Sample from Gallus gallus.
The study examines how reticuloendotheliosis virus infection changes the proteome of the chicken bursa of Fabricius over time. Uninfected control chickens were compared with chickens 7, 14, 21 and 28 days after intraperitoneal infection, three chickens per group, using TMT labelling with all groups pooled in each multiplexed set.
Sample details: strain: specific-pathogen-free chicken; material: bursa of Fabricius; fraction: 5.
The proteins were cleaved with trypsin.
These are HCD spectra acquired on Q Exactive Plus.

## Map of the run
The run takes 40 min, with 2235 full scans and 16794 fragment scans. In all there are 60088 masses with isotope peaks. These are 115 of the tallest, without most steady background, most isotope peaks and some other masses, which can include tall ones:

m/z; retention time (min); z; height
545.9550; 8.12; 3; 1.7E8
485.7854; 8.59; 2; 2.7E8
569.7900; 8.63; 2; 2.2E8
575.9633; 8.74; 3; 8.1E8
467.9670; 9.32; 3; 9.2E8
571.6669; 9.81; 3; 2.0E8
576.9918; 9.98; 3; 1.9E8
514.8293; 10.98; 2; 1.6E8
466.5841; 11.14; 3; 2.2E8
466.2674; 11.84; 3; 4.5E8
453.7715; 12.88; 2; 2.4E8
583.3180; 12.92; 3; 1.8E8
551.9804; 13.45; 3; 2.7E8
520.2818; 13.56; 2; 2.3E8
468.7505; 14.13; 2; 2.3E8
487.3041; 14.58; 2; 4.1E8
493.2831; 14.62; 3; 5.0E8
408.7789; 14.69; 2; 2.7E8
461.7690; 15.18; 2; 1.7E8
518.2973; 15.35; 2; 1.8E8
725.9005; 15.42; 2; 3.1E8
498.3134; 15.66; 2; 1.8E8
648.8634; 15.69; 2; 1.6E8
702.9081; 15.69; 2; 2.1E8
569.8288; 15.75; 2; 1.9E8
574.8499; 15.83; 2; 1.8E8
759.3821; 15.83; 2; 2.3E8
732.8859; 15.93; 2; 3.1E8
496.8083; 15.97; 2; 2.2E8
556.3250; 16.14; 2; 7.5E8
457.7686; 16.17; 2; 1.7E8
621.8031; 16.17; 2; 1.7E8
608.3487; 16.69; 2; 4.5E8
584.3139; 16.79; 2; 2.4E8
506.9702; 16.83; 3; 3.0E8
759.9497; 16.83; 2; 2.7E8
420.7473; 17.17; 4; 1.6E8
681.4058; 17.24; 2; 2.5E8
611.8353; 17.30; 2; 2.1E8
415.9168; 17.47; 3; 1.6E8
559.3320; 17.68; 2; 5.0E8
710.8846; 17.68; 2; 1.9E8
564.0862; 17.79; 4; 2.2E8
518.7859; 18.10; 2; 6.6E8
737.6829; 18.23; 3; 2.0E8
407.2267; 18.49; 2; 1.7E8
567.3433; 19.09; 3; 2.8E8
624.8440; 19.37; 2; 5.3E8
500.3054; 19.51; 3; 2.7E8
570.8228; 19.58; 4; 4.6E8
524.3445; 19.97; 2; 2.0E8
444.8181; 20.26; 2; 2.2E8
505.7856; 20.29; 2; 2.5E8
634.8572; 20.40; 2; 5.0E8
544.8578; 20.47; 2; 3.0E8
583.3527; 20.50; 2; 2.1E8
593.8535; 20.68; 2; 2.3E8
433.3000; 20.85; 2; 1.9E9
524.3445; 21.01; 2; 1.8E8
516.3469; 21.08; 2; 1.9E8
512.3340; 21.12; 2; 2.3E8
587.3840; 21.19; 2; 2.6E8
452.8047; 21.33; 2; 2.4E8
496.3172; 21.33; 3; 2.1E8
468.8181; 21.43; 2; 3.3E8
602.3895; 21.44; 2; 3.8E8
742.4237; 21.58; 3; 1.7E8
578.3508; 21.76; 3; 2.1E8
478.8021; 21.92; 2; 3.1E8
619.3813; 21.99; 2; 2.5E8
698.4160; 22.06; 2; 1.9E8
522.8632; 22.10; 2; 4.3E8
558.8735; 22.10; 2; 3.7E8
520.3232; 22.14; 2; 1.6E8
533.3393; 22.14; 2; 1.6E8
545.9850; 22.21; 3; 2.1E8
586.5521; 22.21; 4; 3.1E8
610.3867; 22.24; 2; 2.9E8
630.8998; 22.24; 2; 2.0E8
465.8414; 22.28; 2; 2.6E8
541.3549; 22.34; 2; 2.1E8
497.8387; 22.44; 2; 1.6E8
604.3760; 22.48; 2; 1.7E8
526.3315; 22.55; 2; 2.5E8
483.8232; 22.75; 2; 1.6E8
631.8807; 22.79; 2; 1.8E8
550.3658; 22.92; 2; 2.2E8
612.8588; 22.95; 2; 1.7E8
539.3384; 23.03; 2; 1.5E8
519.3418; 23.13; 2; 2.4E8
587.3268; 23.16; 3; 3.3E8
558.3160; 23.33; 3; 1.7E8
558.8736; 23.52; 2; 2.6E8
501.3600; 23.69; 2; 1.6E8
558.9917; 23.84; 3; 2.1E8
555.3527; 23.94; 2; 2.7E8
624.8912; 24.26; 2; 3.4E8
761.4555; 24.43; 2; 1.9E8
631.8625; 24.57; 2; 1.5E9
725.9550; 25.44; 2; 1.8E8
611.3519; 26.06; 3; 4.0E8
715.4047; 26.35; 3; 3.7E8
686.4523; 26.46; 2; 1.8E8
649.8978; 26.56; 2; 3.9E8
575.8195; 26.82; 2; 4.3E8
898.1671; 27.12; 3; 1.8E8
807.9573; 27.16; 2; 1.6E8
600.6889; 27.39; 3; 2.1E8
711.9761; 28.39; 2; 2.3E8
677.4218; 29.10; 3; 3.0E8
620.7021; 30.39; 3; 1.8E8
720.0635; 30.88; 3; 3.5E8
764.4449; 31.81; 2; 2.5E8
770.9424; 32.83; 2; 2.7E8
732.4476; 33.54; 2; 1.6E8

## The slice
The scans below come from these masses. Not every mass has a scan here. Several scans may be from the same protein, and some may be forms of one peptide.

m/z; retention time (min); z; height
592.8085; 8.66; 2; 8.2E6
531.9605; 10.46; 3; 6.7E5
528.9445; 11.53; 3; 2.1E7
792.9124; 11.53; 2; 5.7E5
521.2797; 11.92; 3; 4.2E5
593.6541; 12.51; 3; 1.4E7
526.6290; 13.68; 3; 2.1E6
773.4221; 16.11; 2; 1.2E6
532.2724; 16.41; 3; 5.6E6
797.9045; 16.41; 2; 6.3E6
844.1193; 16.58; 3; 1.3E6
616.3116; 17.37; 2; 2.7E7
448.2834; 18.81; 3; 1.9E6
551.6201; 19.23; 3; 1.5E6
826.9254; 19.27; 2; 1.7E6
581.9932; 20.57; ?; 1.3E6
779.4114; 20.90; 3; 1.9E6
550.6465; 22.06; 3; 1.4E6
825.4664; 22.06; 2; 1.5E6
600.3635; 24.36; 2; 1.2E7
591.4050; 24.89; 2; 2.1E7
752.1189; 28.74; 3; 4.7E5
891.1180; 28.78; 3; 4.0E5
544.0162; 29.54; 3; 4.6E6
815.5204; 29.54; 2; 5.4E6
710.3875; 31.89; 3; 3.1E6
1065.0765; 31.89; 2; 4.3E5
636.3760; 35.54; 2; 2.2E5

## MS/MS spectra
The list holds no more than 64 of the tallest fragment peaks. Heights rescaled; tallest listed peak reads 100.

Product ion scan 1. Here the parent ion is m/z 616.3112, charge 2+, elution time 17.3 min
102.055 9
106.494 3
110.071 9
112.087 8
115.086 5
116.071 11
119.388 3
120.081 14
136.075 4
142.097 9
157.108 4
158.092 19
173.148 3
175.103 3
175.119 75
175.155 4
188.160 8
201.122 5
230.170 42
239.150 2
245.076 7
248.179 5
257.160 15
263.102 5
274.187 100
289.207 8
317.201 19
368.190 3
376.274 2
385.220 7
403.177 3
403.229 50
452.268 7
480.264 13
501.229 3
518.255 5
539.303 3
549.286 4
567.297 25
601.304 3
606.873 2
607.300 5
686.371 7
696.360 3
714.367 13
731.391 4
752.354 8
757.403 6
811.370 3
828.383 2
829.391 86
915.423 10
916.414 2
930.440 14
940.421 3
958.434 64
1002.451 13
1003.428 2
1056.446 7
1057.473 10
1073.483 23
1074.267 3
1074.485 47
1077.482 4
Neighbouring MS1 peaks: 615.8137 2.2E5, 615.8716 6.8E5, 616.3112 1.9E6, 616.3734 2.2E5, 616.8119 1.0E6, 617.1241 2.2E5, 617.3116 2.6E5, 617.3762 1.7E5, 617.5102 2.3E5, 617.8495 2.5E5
Fragment matches:
175.119 y1
274.187 y2
403.229 y3
518.255 y4
752.354 y6
915.423 y7
317.201 b1
480.264 b2
567.297 b3
714.367 b4
829.391 b5
958.434 b6
157.108 y1-H2O
158.092 y1-NH3
257.160 y2-NH3
385.220 y3-H2O
501.229 y4-NH3
549.286 b3-H2O
696.360 b4-H2O
940.421 b6-H2O
289.207 a1
452.268 a2
539.303 a3
686.371 a4
930.440 a6
607.300 parent-H2O²⁺
245.076 internal-DE
263.102 internal-FD
102.055 imm. E
112.087 imm. R-NH3
120.081 imm. F
136.075 imm. Y
230.170 whole tag
Candidates:
#1 (+229.16)-SYSFDEVR [secure]
From: Nicotinamide phosphoribosyltransferase (NAMPTP1, A0A8V0Y502)

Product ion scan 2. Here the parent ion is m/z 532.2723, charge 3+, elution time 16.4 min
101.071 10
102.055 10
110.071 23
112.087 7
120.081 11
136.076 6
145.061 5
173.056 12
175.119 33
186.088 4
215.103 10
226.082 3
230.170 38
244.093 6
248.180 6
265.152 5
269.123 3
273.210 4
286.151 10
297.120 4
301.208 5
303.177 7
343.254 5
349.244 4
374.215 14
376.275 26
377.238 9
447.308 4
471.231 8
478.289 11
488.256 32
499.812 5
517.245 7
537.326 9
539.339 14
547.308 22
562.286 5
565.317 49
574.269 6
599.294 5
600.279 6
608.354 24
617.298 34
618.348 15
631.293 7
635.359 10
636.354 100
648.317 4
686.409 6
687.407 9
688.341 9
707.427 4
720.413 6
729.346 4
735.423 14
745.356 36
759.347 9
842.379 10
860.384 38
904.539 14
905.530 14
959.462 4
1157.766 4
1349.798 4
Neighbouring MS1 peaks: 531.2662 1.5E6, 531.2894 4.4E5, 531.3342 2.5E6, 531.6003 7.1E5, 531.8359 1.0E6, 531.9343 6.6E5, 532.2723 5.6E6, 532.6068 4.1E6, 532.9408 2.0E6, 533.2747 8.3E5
Fragment matches:
175.119 y1
303.177 y2
374.215 y3
488.256 y4
617.298 y5
688.341 y6
745.356 y7
860.384 y8
959.462 y9
377.238 b1
478.289 b2
565.317 b3
636.354 b4
735.423 b5
286.151 y2-NH3
471.231 y4-NH3
599.294 y5-H2O
600.279 y5-NH3
842.379 y8-H2O
547.308 b3-H2O
618.348 b4-H2O
349.244 a1
537.326 a3
707.427 a5
145.061 internal-DG-CO
173.056 internal-DG
186.088 internal-NA
215.103 internal-VD
226.082 internal-EN-H2O
244.093 internal-EN
101.071 imm. Q
102.055 imm. E
112.087 imm. R-NH3
120.081 imm. F
230.170 whole tag
Candidates:
#1 (+229.16)-FTSAVDGAENAQR [secure]
From: CAP-Gly domain-containing linker protein 1 (CLIP1, O42184)

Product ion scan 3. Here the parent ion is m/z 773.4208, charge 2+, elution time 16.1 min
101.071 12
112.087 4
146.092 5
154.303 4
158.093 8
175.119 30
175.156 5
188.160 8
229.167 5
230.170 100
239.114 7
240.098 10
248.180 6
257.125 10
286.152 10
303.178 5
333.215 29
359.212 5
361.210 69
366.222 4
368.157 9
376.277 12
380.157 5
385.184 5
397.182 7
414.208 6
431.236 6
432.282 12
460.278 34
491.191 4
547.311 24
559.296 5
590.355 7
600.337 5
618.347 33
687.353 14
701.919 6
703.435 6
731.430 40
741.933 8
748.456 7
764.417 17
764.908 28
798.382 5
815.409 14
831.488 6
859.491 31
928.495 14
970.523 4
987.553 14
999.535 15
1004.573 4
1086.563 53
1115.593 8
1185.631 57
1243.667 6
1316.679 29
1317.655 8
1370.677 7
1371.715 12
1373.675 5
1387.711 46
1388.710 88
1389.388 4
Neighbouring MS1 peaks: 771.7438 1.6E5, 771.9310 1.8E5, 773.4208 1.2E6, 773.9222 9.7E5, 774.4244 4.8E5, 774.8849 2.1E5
Fragment matches:
175.119 y1
303.178 y2
431.236 y3
559.296 y4
687.353 y5
815.409 y6
928.495 y7
999.535 y8
1086.563 y9
1185.631 y10
361.210 b1
460.278 b2
547.311 b3
618.347 b4
731.430 b5
859.491 b6
987.553 b7
1243.667 b9
1371.715 b10
158.093 y1-NH3
286.152 y2-NH3
414.208 y3-NH3
798.382 y6-NH3
600.337 b4-H2O
970.523 b7-NH3
333.215 a1
432.282 a2
590.355 a4
703.435 a5
764.417 parent-H2O²⁺
764.908 parent-NH3²⁺
257.125 internal-QQ
385.184 internal-QQQ
101.071 imm. Q
112.087 imm. R-NH3
230.170 whole tag
Candidates:
#1 (+229.16)-MVSALQQQQQR [secure]
From: Trinucleotide repeat containing adaptor 6B (A0A8V0YHR3)

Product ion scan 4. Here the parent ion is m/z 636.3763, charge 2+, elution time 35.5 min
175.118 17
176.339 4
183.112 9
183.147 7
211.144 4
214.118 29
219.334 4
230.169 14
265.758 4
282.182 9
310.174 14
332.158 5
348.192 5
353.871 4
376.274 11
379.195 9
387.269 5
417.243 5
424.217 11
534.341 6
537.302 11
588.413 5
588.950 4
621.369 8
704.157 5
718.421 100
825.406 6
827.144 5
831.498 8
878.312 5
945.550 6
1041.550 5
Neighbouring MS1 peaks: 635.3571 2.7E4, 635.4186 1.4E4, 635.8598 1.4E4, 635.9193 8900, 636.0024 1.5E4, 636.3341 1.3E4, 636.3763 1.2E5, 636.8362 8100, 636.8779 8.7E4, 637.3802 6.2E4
Fragment matches: none
Candidates: unknown

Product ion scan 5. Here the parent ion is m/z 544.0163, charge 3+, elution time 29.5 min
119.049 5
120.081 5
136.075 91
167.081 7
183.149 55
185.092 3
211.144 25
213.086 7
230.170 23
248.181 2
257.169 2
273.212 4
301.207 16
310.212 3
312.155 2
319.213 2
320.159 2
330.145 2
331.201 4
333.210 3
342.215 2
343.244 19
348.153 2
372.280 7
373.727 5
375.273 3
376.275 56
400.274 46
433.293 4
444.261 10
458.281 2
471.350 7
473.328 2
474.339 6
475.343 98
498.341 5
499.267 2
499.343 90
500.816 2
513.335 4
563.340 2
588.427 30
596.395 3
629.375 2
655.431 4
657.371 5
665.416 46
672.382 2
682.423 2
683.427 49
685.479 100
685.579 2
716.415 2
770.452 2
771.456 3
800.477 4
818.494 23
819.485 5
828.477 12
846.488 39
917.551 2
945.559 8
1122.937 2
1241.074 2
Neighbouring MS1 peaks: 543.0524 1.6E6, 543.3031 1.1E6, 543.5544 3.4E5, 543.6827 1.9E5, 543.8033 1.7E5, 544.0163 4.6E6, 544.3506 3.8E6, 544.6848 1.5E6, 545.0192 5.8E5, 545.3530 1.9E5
Fragment matches:
376.275 y1
475.343 y2
588.427 y3
685.479 y4
343.244 y4²⁺
665.416 y10²⁺
301.207 b1
400.274 b2
499.343 b3
596.395 b4
683.427 b5
846.488 b6
945.559 b7
828.477 b6-H2O
273.212 a1
372.280 a2
471.350 a3
655.431 a5
818.494 a6
167.081 internal-PS-H2O
183.149 internal-PI-CO
185.092 internal-PS
211.144 internal-PI
310.212 internal-VPI
330.145 internal-PSY-H2O
348.153 internal-PSY
136.075 imm. Y
230.170 whole tag
Candidates:
#1 (+229.16)-AVVPSYVPIVK(+229.16) [secure]
From: Oxygen-dependent coproporphyrinogen-III oxidase, mitochondrial (CPOX, A0A8V0XKY4)

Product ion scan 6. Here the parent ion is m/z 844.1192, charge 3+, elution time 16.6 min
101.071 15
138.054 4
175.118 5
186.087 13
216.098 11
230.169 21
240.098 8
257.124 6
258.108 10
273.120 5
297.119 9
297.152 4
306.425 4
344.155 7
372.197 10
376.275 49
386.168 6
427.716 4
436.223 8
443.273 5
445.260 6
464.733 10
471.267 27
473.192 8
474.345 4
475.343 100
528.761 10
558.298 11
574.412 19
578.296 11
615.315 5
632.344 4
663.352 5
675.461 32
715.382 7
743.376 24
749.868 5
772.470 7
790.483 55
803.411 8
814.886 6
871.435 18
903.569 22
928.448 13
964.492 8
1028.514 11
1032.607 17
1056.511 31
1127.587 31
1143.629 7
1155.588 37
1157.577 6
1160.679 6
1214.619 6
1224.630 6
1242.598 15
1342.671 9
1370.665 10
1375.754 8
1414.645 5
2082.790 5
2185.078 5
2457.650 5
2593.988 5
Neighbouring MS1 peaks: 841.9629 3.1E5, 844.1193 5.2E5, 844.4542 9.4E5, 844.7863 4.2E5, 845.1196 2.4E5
Fragment matches:
376.275 y1
475.343 y2
574.412 y3
675.461 y4
790.483 y5
903.569 y6
1032.607 y7
1160.679 y8
1375.754 y10
372.197 b4
471.267 b5
558.298 b6
615.315 b7
743.376 b8
871.435 b9
436.223 b9²⁺
928.448 b10
464.733 b10²⁺
1056.511 b11
528.761 b11²⁺
1155.588 b12
578.296 b12²⁺
1242.598 b13
1370.665 b14
749.868 b15²⁺
1028.514 b20²⁺
772.470 y5-H2O
1143.629 y8-NH3
427.716 b9-NH3²⁺
443.273 a5
715.382 a8
1127.587 a12
1214.619 a13
1342.671 a14
186.087 internal-GQ
216.098 internal-SQ
240.098 internal-QE-H2O
257.124 internal-QQ
258.108 internal-QE
273.120 internal-SGQ
344.155 internal-SQQ
386.168 internal-QQE
101.071 imm. Q
230.169 whole tag
Candidates:
#1 RGSAVSGQQGQVSQQEIDTVVK(+229.16) [secure]
From: Lectin, mannose binding 1 like (LMAN1L, Q5F3E6)

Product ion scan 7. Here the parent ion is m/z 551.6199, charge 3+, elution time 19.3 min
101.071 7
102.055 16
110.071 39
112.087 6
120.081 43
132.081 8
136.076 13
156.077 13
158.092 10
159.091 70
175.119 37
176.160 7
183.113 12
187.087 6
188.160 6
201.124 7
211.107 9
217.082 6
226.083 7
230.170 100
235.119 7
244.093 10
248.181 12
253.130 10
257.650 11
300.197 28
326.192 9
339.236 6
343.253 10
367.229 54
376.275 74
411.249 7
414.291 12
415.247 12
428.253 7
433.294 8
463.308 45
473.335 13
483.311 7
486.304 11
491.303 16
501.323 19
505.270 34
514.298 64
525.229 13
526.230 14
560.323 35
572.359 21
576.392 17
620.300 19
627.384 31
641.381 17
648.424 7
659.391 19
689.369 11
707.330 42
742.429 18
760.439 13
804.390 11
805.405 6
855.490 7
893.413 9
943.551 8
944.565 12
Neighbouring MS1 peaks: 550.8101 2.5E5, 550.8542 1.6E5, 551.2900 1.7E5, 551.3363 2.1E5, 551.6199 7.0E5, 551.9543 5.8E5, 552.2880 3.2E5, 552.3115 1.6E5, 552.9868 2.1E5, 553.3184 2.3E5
Fragment matches:
175.119 y1
505.270 y5
620.300 y6
707.330 y7
893.413 y8
343.253 b1
414.291 b2
501.323 b3
572.359 b4
659.391 b5
760.439 b6
158.092 y1-NH3
483.311 b3-H2O
641.381 b5-H2O
742.429 b6-H2O
112.087 imm. R-NH3
159.091 imm. W
230.170 whole tag
Candidates:
#1 (+229.16)-LASASTWSDGSSVR [secure]
From: Trinucleotide repeat containing adaptor 6B (A0A8V0YHR3)

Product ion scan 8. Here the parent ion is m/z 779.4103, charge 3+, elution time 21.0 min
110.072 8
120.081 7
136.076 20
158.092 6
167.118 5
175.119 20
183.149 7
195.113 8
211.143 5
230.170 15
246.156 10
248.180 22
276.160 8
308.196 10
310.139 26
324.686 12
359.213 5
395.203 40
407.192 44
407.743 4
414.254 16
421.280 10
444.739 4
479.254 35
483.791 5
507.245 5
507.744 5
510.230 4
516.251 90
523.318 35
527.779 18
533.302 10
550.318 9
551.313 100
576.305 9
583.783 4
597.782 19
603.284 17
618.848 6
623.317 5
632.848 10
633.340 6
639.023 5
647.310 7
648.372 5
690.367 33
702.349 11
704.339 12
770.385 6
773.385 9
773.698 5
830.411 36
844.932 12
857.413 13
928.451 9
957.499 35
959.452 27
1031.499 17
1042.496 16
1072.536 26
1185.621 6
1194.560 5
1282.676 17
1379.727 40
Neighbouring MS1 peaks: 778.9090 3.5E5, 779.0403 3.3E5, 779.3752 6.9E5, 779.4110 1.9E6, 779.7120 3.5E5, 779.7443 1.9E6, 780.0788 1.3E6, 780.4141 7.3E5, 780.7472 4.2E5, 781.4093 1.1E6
Fragment matches:
175.119 y1
246.156 y2
603.284 y6
702.349 y7
773.385 y8
830.411 y9
959.452 y10
1072.536 y11
1185.621 y12
1282.676 y13
1379.727 y14
690.367 y14²⁺
844.932 y17²⁺
414.254 b2
551.313 b3
276.160 b3²⁺
324.686 b4²⁺
957.499 b7
479.254 b7²⁺
527.779 b8²⁺
576.305 b9²⁺
632.848 b10²⁺
158.092 y1-NH3
407.192 y9-NH3²⁺
533.302 b3-H2O
523.318 a3
167.118 internal-PP-CO
183.149 internal-PI-CO
195.113 internal-PP
211.143 internal-PI
308.196 internal-PPI
310.139 internal-PPD
421.280 internal-PPIL
110.072 imm. H
230.170 whole tag
Candidates:
#1 (+229.16)-PSHPPPDPPILEGAVGGNEAR [secure]
From: GTPase-activating protein and VPS9 domain-containing protein 1 (GAPVD1, A0A3Q2TVQ8)

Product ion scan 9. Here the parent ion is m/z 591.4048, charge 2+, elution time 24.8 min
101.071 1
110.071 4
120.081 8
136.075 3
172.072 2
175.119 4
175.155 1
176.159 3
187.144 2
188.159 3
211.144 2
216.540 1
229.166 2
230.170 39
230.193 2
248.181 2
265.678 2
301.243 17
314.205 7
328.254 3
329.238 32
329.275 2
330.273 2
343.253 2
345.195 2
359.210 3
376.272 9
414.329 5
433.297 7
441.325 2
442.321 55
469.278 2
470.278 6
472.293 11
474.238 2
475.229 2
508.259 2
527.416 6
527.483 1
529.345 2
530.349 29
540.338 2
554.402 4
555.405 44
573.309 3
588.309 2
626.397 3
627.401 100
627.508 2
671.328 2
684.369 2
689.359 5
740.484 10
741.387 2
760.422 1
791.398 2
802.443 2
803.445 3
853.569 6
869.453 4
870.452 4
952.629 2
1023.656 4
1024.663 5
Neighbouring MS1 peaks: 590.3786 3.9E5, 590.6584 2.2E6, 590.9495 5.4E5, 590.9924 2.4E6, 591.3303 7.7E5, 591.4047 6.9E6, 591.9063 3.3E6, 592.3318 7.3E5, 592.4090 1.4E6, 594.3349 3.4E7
Fragment matches:
376.272 y1
433.297 y2
530.349 y3
627.401 y4
314.205 y4²⁺
740.484 y5
853.569 y6
329.238 b1
442.321 b2
555.405 b3
301.243 a1
414.329 a2
527.416 a3
211.144 internal-LP
230.170 whole tag
Candidates:
#1 (+229.16)-VLLPPGK(+229.16) [secure]
From: Elongation factor Tu (TUFM, A0A1X9WEL5)

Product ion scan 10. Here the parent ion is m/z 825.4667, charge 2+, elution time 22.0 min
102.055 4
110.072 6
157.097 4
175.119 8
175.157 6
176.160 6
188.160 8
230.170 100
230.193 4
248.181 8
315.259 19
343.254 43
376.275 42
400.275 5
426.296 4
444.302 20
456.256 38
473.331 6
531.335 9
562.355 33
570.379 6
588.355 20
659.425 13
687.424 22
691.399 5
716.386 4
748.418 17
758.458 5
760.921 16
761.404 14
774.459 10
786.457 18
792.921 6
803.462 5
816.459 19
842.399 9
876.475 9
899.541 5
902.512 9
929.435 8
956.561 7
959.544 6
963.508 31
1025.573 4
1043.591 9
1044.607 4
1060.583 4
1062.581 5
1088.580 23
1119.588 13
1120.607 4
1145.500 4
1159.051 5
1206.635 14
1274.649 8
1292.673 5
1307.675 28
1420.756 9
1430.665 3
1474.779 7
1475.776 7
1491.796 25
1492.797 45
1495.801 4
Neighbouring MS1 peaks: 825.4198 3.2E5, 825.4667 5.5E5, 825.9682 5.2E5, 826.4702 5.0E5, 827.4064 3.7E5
Fragment matches:
376.275 y1
562.355 y2
691.399 y3
748.418 y4
876.475 y5
963.508 y6
1062.581 y7
1119.588 y8
1206.635 y9
1307.675 y10
343.254 b1
444.302 b2
531.335 b3
588.355 b4
687.424 b5
774.459 b6
902.512 b7
959.544 b8
1088.580 b9
1274.649 b10
426.296 b2-H2O
315.259 a1
659.425 a5
1060.583 a9
816.459 parent-H2O²⁺
157.097 internal-GV
102.055 imm. E
230.170 whole tag
Candidates:
#1 (+229.16)-LTSGVSQGEWK(+229.16) [secure]
From: Trinucleotide repeat containing adaptor 6B (A0A8V0YHR3)

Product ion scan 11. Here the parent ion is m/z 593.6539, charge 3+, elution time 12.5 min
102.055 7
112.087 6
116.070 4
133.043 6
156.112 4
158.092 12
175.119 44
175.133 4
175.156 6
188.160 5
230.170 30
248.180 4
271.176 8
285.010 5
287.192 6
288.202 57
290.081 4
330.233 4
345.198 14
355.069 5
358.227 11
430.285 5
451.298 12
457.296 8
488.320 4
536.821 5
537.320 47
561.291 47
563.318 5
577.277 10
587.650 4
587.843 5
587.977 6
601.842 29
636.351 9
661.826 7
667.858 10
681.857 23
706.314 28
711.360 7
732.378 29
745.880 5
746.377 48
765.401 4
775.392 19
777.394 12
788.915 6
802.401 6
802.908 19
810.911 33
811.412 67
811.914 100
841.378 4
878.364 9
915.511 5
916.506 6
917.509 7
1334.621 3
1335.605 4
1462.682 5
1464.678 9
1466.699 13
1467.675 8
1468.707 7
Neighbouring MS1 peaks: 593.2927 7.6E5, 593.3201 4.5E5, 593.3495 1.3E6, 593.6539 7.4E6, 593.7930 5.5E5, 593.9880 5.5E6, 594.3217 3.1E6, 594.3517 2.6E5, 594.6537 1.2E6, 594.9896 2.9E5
Fragment matches:
175.119 y1
288.202 y2
577.277 y4
706.314 y5
878.364 y7
661.826 y9²⁺
711.360 y10²⁺
287.192 b1
358.227 b2
457.296 b3
451.298 b5²⁺
537.320 b7²⁺
601.842 b8²⁺
681.857 b9²⁺
746.377 b10²⁺
158.092 y1-NH3
271.176 y2-NH3
330.233 a2
587.650 parent-H2O³⁺
587.977 parent-NH3³⁺
290.081 internal-EC(+57.02)
102.055 imm. E
112.087 imm. R-NH3
133.043 imm. C(cam)
230.170 whole tag
Candidates:
#1 (+229.16)-GAVSK(+229.16)GDEC(+57.02)ELR [secure]
From: Elongation factor Tu (TUFM, A0A1X9WEL5)

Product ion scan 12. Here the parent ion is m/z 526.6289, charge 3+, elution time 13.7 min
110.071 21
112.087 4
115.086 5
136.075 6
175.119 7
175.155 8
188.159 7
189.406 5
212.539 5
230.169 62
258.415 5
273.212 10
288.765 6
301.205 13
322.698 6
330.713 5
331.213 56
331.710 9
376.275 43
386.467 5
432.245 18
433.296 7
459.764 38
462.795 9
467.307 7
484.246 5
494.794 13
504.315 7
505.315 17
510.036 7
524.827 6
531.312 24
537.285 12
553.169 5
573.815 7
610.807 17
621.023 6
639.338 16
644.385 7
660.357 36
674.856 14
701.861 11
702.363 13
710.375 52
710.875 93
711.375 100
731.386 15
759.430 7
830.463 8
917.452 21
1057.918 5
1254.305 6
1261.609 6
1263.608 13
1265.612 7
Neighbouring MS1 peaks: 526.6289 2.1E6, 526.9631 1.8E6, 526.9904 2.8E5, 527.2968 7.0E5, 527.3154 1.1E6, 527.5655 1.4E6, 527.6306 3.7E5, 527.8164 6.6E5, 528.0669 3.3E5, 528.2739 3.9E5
Fragment matches:
376.275 y1
505.315 y2
331.213 y3²⁺
459.764 y6²⁺
573.815 y8²⁺
639.338 y9²⁺
301.205 b1
432.245 b2
531.312 b3
660.357 b4
731.386 b5
917.452 b7
537.285 b8²⁺
644.385 y3-NH3
322.698 y3-NH3²⁺
759.430 y4-NH3
830.463 y5-NH3
273.212 a1
112.087 imm. R-NH3
230.169 whole tag
Candidates:
#1 (+229.16)-AMVEAADREK(+229.16) [secure]
From: CAP-Gly domain-containing linker protein 1 (CLIP1, O42184)

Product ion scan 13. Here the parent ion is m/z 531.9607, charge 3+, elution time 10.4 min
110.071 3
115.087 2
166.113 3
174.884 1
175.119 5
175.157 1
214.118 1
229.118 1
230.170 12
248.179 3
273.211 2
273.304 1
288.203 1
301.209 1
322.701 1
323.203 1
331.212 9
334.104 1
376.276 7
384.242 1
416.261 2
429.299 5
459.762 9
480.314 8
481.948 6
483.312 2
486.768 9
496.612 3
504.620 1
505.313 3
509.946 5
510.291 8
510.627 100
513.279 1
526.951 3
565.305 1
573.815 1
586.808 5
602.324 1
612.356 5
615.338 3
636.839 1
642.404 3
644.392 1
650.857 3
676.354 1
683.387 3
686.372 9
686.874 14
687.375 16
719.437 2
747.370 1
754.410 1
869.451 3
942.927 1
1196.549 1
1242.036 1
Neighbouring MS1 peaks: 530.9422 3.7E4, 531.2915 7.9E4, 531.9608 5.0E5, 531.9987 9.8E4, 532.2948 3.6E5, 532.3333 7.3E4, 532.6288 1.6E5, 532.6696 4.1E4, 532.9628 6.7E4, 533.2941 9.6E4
Relative to scan 12, the neutral mass is about 16.00 Da heavier. Recurring here: scan 12's b1, y1, y2, y3²⁺, y6²⁺ and y8²⁺. Moved by the same mass: that scan's b4 to 676.354.
Fragment matches:
376.276 y1
505.313 y2
331.212 y3²⁺
459.762 y6²⁺
573.815 y8²⁺
301.209 b1
676.354 b4
644.392 y3-NH3
322.701 y3-NH3²⁺
565.305 y8-NH3²⁺
384.242 b2-CH4SO
483.312 b3-CH4SO
612.356 b4-CH4SO
683.387 b5-CH4SO
869.451 b7-CH4SO
273.211 a1
510.627 parent-CH4SO³⁺
230.170 whole tag
Candidates:
#1 (+229.16)-AM(+15.99)VEAADREK(+229.16) [probable]
From: CAP-Gly domain-containing linker protein 1 (CLIP1, O42184)

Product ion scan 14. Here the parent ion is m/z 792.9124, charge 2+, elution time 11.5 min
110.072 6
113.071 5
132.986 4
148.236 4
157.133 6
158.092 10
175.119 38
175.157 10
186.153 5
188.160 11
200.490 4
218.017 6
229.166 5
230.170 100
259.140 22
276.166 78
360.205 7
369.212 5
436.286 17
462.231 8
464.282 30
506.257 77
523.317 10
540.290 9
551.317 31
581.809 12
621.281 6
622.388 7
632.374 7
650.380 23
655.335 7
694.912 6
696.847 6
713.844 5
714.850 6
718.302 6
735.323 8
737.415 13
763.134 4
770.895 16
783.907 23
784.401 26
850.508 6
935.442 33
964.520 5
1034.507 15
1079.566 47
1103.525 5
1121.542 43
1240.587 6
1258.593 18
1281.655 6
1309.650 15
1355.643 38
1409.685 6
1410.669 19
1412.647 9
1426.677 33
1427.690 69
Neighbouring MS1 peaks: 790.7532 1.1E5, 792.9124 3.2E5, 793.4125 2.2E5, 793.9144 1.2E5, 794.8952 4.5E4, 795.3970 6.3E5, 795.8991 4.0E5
Fragment matches:
175.119 y1
276.166 y2
506.257 y4
621.281 y5
735.323 y6
935.442 y8
1034.507 y9
1121.542 y10
1258.593 y11
464.282 b2
551.317 b3
650.380 b4
737.415 b5
850.508 b6
1079.566 b8
540.290 b8²⁺
1309.650 b10
655.335 b10²⁺
158.092 y1-NH3
259.140 y2-NH3
718.302 y6-NH3
1103.525 y10-H2O
1240.587 y11-H2O
632.374 b4-H2O
581.809 b9-H2O²⁺
696.847 b11-H2O²⁺
436.286 a2
523.317 a3
622.388 a4
1281.655 a10
783.907 parent-H2O²⁺
784.401 parent-NH3²⁺
110.072 imm. H
230.170 whole tag
Candidates:
#1 (+229.16)-PHSVSLNDTETR [secure]
From: Vesicle-associated membrane protein-associated protein A (VAPA, A0A8V0X9V1)

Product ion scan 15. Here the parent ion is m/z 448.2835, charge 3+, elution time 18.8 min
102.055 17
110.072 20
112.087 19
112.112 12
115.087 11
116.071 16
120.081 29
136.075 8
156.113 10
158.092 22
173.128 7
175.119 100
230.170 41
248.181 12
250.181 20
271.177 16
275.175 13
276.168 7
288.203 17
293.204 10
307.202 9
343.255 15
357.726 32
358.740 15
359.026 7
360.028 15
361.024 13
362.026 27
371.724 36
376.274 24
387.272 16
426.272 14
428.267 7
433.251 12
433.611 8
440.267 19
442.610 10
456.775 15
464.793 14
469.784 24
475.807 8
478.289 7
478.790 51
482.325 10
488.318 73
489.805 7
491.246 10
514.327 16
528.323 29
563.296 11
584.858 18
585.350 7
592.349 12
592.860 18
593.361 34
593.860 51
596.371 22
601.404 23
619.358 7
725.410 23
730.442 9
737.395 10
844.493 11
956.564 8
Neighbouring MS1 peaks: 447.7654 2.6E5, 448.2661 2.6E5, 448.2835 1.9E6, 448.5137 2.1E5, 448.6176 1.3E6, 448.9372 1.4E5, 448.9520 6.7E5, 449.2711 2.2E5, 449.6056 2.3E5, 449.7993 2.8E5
Fragment matches:
175.119 y1
288.203 y2
387.272 y3
488.318 y4
601.404 y5
730.442 y6
844.493 y7
343.255 b1
250.181 b2²⁺
307.202 b3²⁺
371.724 b4²⁺
428.267 b5²⁺
956.564 b6
478.790 b6²⁺
528.323 b7²⁺
158.092 y1-NH3
271.177 y2-NH3
482.325 b2-NH3
596.371 b3-NH3
725.410 b4-NH3
469.784 b6-H2O²⁺
442.610 parent-NH3³⁺
102.055 imm. E
112.087 imm. R-NH3
230.170 whole tag
Candidates:
#1 (+229.16)-LRNEITVLR [secure]
From: CAP-Gly domain-containing linker protein 1 (CLIP1, O42184)

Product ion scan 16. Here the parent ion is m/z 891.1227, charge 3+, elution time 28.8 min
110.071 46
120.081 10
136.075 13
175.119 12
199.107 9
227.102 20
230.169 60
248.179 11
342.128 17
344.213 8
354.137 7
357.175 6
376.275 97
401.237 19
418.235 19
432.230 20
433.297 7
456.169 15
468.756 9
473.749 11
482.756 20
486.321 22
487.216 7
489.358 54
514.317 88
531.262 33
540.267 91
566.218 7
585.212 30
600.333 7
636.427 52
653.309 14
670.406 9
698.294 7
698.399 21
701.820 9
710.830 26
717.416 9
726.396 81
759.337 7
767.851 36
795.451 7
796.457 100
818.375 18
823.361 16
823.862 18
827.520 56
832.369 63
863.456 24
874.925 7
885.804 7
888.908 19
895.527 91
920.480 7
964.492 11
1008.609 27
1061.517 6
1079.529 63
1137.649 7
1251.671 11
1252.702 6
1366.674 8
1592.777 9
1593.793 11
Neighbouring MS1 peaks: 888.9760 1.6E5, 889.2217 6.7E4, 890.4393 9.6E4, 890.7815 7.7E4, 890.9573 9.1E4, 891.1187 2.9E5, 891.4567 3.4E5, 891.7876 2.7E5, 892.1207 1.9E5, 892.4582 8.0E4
Fragment matches:
376.275 y1
489.358 y2
636.427 y3
796.457 y4
895.527 y5
1008.609 y6
1137.649 y7
344.213 b1
401.237 b2
514.317 b3
726.396 b5
863.456 b6
432.230 b6²⁺
482.756 b7²⁺
1079.529 b8
540.267 b8²⁺
653.309 b10²⁺
710.830 b11²⁺
767.851 b12²⁺
832.369 b13²⁺
888.908 b14²⁺
473.749 b7-H2O²⁺
1061.517 b8-H2O
531.262 b8-H2O²⁺
701.820 b11-H2O²⁺
759.337 b12-NH3²⁺
823.361 b13-H2O²⁺
823.862 b13-NH3²⁺
486.321 a3
698.399 a5
199.107 internal-PE-CO
227.102 internal-PE
342.128 internal-DPE
354.137 internal-DHT
357.175 internal-NEI
456.169 internal-PEDN
566.218 internal-PDHTD
585.212 internal-PEDNE
698.294 internal-PEDNEI
110.071 imm. H
120.081 imm. F
230.169 whole tag
Candidates:
#1 (+229.16)-NGLPDHTDPEDNEIVC(+57.02)FLK(+229.16) [secure]
From: GTPase-activating protein and VPS9 domain-containing protein 1 (GAPVD1, A0A3Q2TVQ8)

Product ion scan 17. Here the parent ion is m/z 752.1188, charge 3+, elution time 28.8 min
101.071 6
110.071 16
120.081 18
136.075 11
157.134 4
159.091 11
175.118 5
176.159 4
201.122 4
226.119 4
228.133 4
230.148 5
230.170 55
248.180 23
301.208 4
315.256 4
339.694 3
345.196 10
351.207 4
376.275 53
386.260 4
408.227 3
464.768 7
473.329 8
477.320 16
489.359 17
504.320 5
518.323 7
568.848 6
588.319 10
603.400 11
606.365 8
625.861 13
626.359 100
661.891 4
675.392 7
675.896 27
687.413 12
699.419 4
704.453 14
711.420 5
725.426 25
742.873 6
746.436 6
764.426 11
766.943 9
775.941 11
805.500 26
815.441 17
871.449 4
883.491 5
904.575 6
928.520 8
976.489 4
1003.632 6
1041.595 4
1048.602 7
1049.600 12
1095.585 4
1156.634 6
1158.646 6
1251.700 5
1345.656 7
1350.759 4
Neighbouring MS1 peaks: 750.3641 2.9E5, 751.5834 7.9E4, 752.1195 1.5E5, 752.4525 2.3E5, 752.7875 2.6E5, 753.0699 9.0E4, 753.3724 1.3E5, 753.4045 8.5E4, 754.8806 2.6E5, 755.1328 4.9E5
Fragment matches:
376.275 y1
489.359 y2
603.400 y3
704.453 y4
805.500 y5
904.575 y6
1003.632 y7
518.323 b5²⁺
568.848 b6²⁺
1251.700 b7
626.359 b7²⁺
1350.759 b8
675.896 b8²⁺
725.426 b9²⁺
775.941 b10²⁺
883.491 b12²⁺
687.413 y4-NH3
675.392 y10-NH3²⁺
766.943 b10-H2O²⁺
746.436 parent-NH3³⁺
201.122 internal-VT
228.133 internal-NL
120.081 imm. F
230.170 whole tag
Candidates:
#1 (+229.16)-FK(+229.16)GPFTDVVTTNLK(+229.16) [secure]
From: Vesicle-associated membrane protein-associated protein A (VAPA, A0A8V0X9V1)

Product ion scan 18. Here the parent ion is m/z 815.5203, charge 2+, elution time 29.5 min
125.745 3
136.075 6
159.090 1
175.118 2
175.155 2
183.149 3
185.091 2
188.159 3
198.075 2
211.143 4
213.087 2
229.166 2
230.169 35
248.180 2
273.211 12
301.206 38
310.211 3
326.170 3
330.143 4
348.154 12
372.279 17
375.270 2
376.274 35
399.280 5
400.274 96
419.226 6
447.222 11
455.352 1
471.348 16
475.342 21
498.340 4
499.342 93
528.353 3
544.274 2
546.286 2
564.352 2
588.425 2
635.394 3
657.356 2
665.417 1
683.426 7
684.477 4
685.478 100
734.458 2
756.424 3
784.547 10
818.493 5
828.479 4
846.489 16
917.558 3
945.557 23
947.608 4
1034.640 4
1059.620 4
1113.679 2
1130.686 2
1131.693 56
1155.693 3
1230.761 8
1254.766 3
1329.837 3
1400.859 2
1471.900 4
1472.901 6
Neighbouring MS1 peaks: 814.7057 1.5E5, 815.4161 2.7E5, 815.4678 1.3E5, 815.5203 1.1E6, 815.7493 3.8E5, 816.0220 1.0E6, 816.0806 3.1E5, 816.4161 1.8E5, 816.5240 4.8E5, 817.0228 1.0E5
The same neutral mass as scan 5, at another charge and at about the same time. Recurring here: that scan's b5, b6, b7, y1, y2, y3, y4 and y10²⁺.
Fragment matches:
376.274 y1
475.342 y2
588.425 y3
685.478 y4
784.547 y5
947.608 y6
1034.640 y7
1131.693 y8
1230.761 y9
1329.837 y10
665.417 y10²⁺
301.206 b1
400.274 b2
499.342 b3
683.426 b5
846.489 b6
945.557 b7
1155.693 b9
1254.766 b10
1113.679 y8-H2O
828.479 b6-H2O
273.211 a1
372.279 a2
471.348 a3
818.493 a6
917.558 a7
183.149 internal-PI-CO
185.091 internal-PS
211.143 internal-PI
310.211 internal-VPI
330.143 internal-PSY-H2O
348.154 internal-PSY
447.222 internal-VPSY
544.274 internal-PSYVP
657.356 internal-PSYVPI
136.075 imm. Y
230.169 whole tag
Candidates:
#1 (+229.16)-AVVPSYVPIVK(+229.16) [secure]
From: Oxygen-dependent coproporphyrinogen-III oxidase, mitochondrial (CPOX, A0A8V0XKY4)

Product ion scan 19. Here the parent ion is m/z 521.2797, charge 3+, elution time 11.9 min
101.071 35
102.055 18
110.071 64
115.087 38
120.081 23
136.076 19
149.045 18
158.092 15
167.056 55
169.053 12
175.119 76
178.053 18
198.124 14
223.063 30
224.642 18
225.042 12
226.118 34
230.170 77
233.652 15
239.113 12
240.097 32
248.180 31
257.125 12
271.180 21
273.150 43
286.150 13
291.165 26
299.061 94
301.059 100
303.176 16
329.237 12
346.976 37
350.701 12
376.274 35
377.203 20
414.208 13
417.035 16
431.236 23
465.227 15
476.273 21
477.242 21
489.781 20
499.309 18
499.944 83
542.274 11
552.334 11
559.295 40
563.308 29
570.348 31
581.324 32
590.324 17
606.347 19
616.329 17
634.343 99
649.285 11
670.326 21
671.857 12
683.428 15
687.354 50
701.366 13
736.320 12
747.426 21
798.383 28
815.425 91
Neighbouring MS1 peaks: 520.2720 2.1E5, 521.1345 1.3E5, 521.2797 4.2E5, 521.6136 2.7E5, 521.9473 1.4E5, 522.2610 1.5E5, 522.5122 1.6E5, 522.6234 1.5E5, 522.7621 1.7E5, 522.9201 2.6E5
Compared with scan 3, this peptide measures about 15.99 Da heavier. The peaks in common include that scan's y1, y2, y3, y4 and y5. Shifted by that mass: scan 3's b1 to 377.203, b2 to 476.273, b3 to 563.308, b4 to 634.343, b5 to 747.426.
Fragment matches:
175.119 y1
303.176 y2
431.236 y3
559.295 y4
687.354 y5
377.203 b1
476.273 b2
563.308 b3
634.343 b4
747.426 b5
158.092 y1-NH3
286.150 y2-NH3
414.208 y3-NH3
670.326 y5-NH3
798.383 y6-NH3
499.309 b3-CH4SO
570.348 b4-CH4SO
616.329 b4-H2O
683.428 b5-CH4SO
606.347 a4
101.071 imm. Q
230.170 whole tag
Candidates:
#1 (+229.16)-M(+15.99)VSALQQQQQR [secure]
From: Trinucleotide repeat containing adaptor 6B (A0A8V0YHR3)

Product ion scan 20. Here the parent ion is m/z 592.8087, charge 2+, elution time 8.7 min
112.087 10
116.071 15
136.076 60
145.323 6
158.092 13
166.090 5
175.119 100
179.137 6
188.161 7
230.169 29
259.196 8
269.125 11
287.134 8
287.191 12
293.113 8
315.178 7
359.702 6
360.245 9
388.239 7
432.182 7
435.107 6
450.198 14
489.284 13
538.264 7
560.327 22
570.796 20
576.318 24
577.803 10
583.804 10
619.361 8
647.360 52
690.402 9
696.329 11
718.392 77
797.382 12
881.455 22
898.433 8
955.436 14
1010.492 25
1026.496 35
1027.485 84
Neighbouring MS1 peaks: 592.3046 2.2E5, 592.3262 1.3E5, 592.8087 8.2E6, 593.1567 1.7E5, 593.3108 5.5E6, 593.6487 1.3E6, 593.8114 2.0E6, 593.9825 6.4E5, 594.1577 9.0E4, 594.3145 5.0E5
Fragment matches:
175.119 y1
538.264 y4
696.329 y6
797.382 y7
898.433 y8
287.191 b1
388.239 b2
489.284 b3
576.318 b4
647.360 b5
718.392 b6
881.455 b7
1010.492 b8
158.092 y1-NH3
287.134 y2-NH3
450.198 y3-NH3
259.196 a1
360.245 a2
619.361 a5
690.402 a6
583.804 parent-H2O²⁺
293.113 internal-YE
112.087 imm. R-NH3
136.076 imm. Y
230.169 whole tag
Candidates:
#1 (+229.16)-GTTSAAYER [secure]
From: Lysosomal cobalamin transport escort protein LMBD1 (LMBRD1, Q5ZI05)

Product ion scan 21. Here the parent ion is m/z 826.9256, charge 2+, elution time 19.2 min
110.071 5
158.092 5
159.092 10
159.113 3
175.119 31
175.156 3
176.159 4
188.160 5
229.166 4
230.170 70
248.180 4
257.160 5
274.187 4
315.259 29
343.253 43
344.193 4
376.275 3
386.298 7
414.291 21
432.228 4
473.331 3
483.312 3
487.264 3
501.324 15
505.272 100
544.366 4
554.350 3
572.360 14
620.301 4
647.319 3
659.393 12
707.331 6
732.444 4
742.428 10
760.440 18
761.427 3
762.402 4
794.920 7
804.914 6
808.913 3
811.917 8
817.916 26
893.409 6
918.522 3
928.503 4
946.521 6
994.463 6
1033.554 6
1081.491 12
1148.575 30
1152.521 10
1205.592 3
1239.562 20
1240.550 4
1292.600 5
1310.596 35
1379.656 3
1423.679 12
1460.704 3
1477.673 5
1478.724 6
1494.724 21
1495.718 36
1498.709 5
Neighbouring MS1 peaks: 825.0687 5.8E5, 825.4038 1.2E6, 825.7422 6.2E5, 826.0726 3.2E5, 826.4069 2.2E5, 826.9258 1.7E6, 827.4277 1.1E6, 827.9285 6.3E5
Same neutral mass as scan 7, at another charge and at about the same time. The peaks in common include scan 7's b4, b5, b6, y1, y5, y6, y7 and y8.
Fragment matches:
175.119 y1
274.187 y2
505.272 y5
620.301 y6
707.331 y7
893.409 y8
994.463 y9
1081.491 y10
1152.521 y11
1239.562 y12
1310.596 y13
343.253 b1
414.291 b2
501.324 b3
572.360 b4
659.393 b5
760.440 b6
946.521 b7
1033.554 b8
1148.575 b9
1205.592 b10
1379.656 b12
1478.724 b13
158.092 y1-NH3
257.160 y2-NH3
344.193 y3-NH3
487.264 y5-H2O
483.312 b3-H2O
554.350 b4-H2O
742.428 b6-H2O
928.503 b7-H2O
315.259 a1
386.298 a2
473.331 a3
544.366 a4
732.444 a6
918.522 a7
817.916 parent-H2O²⁺
159.092 imm. W
230.170 whole tag
Candidates:
#1 (+229.16)-LASASTWSDGSSVR [secure]
From: Trinucleotide repeat containing adaptor 6B (A0A8V0YHR3)

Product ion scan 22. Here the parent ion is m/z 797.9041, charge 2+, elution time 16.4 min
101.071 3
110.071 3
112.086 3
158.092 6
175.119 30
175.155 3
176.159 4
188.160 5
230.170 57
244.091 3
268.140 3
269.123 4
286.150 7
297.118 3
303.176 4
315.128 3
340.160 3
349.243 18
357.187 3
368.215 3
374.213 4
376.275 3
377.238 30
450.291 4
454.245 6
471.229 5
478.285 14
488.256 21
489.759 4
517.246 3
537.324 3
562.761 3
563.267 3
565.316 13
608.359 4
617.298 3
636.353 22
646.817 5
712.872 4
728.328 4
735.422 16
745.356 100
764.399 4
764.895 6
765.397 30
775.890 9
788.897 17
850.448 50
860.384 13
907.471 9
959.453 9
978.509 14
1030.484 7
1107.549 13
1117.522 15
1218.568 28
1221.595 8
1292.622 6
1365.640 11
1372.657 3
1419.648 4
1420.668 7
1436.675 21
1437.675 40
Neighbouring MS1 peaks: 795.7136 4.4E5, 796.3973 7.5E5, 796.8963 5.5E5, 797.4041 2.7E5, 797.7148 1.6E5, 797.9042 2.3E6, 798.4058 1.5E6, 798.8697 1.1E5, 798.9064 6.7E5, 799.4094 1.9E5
The same neutral mass as scan 2, in a different charge state and at about the same time. The peaks in common include that scan's y1, y2, y3, y4, y5, y7, y8 and y9.
Fragment matches:
175.119 y1
303.176 y2
374.213 y3
488.256 y4
617.298 y5
745.356 y7
860.384 y8
959.453 y9
1030.484 y10
1117.522 y11
1218.568 y12
377.238 b1
478.285 b2
565.316 b3
636.353 b4
735.422 b5
850.448 b6
907.471 b7
978.509 b8
1107.549 b9
1221.595 b10
1292.622 b11
158.092 y1-NH3
286.150 y2-NH3
357.187 y3-NH3
471.229 y4-NH3
728.328 y7-NH3
349.243 a1
450.291 a2
537.324 a3
608.359 a4
788.897 parent-H2O²⁺
244.091 internal-EN
297.118 internal-AEN-H2O
315.128 internal-AEN
101.071 imm. Q
112.086 imm. R-NH3
230.170 whole tag
Candidates:
#1 (+229.16)-FTSAVDGAENAQR [secure]
From: CAP-Gly domain-containing linker protein 1 (CLIP1, O42184)

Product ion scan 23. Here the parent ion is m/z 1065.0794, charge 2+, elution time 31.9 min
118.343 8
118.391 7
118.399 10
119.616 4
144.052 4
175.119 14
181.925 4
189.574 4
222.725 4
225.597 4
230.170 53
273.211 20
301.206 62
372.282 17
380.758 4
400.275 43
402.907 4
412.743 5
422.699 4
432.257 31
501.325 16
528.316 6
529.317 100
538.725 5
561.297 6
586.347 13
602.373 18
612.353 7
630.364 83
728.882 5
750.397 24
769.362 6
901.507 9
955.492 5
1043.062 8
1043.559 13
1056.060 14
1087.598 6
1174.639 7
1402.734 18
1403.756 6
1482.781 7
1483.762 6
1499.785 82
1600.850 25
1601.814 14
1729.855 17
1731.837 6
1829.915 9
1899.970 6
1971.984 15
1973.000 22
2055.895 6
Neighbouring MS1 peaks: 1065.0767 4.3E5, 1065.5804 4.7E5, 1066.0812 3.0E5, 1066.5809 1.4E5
Fragment matches:
175.119 y1
432.257 y4
561.297 y5
901.507 y8
1087.598 y10
1174.639 y11
1402.734 y13
1499.785 y14
750.397 y14²⁺
301.206 b1
400.275 b2
529.317 b3
630.364 b4
612.353 b4-H2O
273.211 a1
372.282 a2
501.325 a3
602.373 a4
1056.060 parent-H2O²⁺
230.170 whole tag
Candidates:
#1 (+229.16)-AVETPPMSSVNLLEGLSR [secure]
From: GTPase-activating protein and VPS9 domain-containing protein 1 (GAPVD1, A0A3Q2TVQ8)

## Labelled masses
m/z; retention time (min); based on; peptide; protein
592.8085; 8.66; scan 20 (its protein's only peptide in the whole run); (+229.16)-GTTSAAYER; LMBRD1 (rests on one peptide)
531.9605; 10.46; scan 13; (+229.16)-AM(+15.99)VEAADREK(+229.16); CLIP1
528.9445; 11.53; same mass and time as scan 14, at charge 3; (+229.16)-PHSVSLNDTETR; VAPA
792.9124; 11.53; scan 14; (+229.16)-PHSVSLNDTETR; VAPA
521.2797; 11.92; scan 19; (+229.16)-M(+15.99)VSALQQQQQR; Trinucleotide repeat containing adaptor 6B (A0A8V0YHR3)
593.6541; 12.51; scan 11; (+229.16)-GAVSK(+229.16)GDEC(+57.02)ELR; TUFM
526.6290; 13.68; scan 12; (+229.16)-AMVEAADREK(+229.16); CLIP1
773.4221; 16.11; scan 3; (+229.16)-MVSALQQQQQR; Trinucleotide repeat containing adaptor 6B (A0A8V0YHR3)
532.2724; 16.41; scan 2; (+229.16)-FTSAVDGAENAQR; CLIP1
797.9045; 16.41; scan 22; (+229.16)-FTSAVDGAENAQR; CLIP1
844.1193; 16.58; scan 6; RGSAVSGQQGQVSQQEIDTVVK(+229.16); LMAN1L
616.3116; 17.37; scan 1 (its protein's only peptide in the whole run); (+229.16)-SYSFDEVR; NAMPTP1 (rests on one peptide)
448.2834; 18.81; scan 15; (+229.16)-LRNEITVLR; CLIP1
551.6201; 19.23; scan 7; (+229.16)-LASASTWSDGSSVR; Trinucleotide repeat containing adaptor 6B (A0A8V0YHR3)
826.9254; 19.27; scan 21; (+229.16)-LASASTWSDGSSVR; Trinucleotide repeat containing adaptor 6B (A0A8V0YHR3)
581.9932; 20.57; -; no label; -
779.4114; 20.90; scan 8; (+229.16)-PSHPPPDPPILEGAVGGNEAR; GAPVD1
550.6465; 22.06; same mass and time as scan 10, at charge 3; (+229.16)-LTSGVSQGEWK(+229.16); Trinucleotide repeat containing adaptor 6B (A0A8V0YHR3)
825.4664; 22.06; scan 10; (+229.16)-LTSGVSQGEWK(+229.16); Trinucleotide repeat containing adaptor 6B (A0A8V0YHR3)
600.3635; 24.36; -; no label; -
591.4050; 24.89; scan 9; (+229.16)-VLLPPGK(+229.16); TUFM
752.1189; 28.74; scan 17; (+229.16)-FK(+229.16)GPFTDVVTTNLK(+229.16); VAPA
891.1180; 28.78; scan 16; (+229.16)-NGLPDHTDPEDNEIVC(+57.02)FLK(+229.16); GAPVD1
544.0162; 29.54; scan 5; (+229.16)-AVVPSYVPIVK(+229.16); CPOX
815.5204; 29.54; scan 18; (+229.16)-AVVPSYVPIVK(+229.16); CPOX
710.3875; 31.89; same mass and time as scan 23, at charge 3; (+229.16)-AVETPPMSSVNLLEGLSR; GAPVD1
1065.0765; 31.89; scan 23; (+229.16)-AVETPPMSSVNLLEGLSR; GAPVD1
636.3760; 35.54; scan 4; no label; -

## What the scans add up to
- Scans 2, 12, 13, 15 and 22: 3 peptides of CAP-Gly domain-containing linker protein 1 (CLIP1, O42184). These scans cover residues 416-425, 844-856 and 1243-1251 of its 1433 residues.
- Scans 3, 7, 10, 19 and 21: 3 peptides of Trinucleotide repeat containing adaptor 6B (A0A8V0YHR3). These scans cover residues 539-549, 1348-1358 and 1660-1673 of its 1861 residues.
- Scans 8, 16 and 23: 3 peptides of GTPase-activating protein and VPS9 domain-containing protein 1 (GAPVD1, A0A3Q2TVQ8). These scans cover residues 387-404, 877-897 and 1155-1173 of its 1488 residues.
- Scans 9 and 11: 2 peptides of Elongation factor Tu (TUFM, A0A1X9WEL5). These scans cover residues 263-274 and 370-376 of its 433 residues.
- Scans 14 and 17: 2 peptides of Vesicle-associated membrane protein-associated protein A (VAPA, A0A8V0X9V1). These scans cover residues 63-76 and 201-212 of its 288 residues.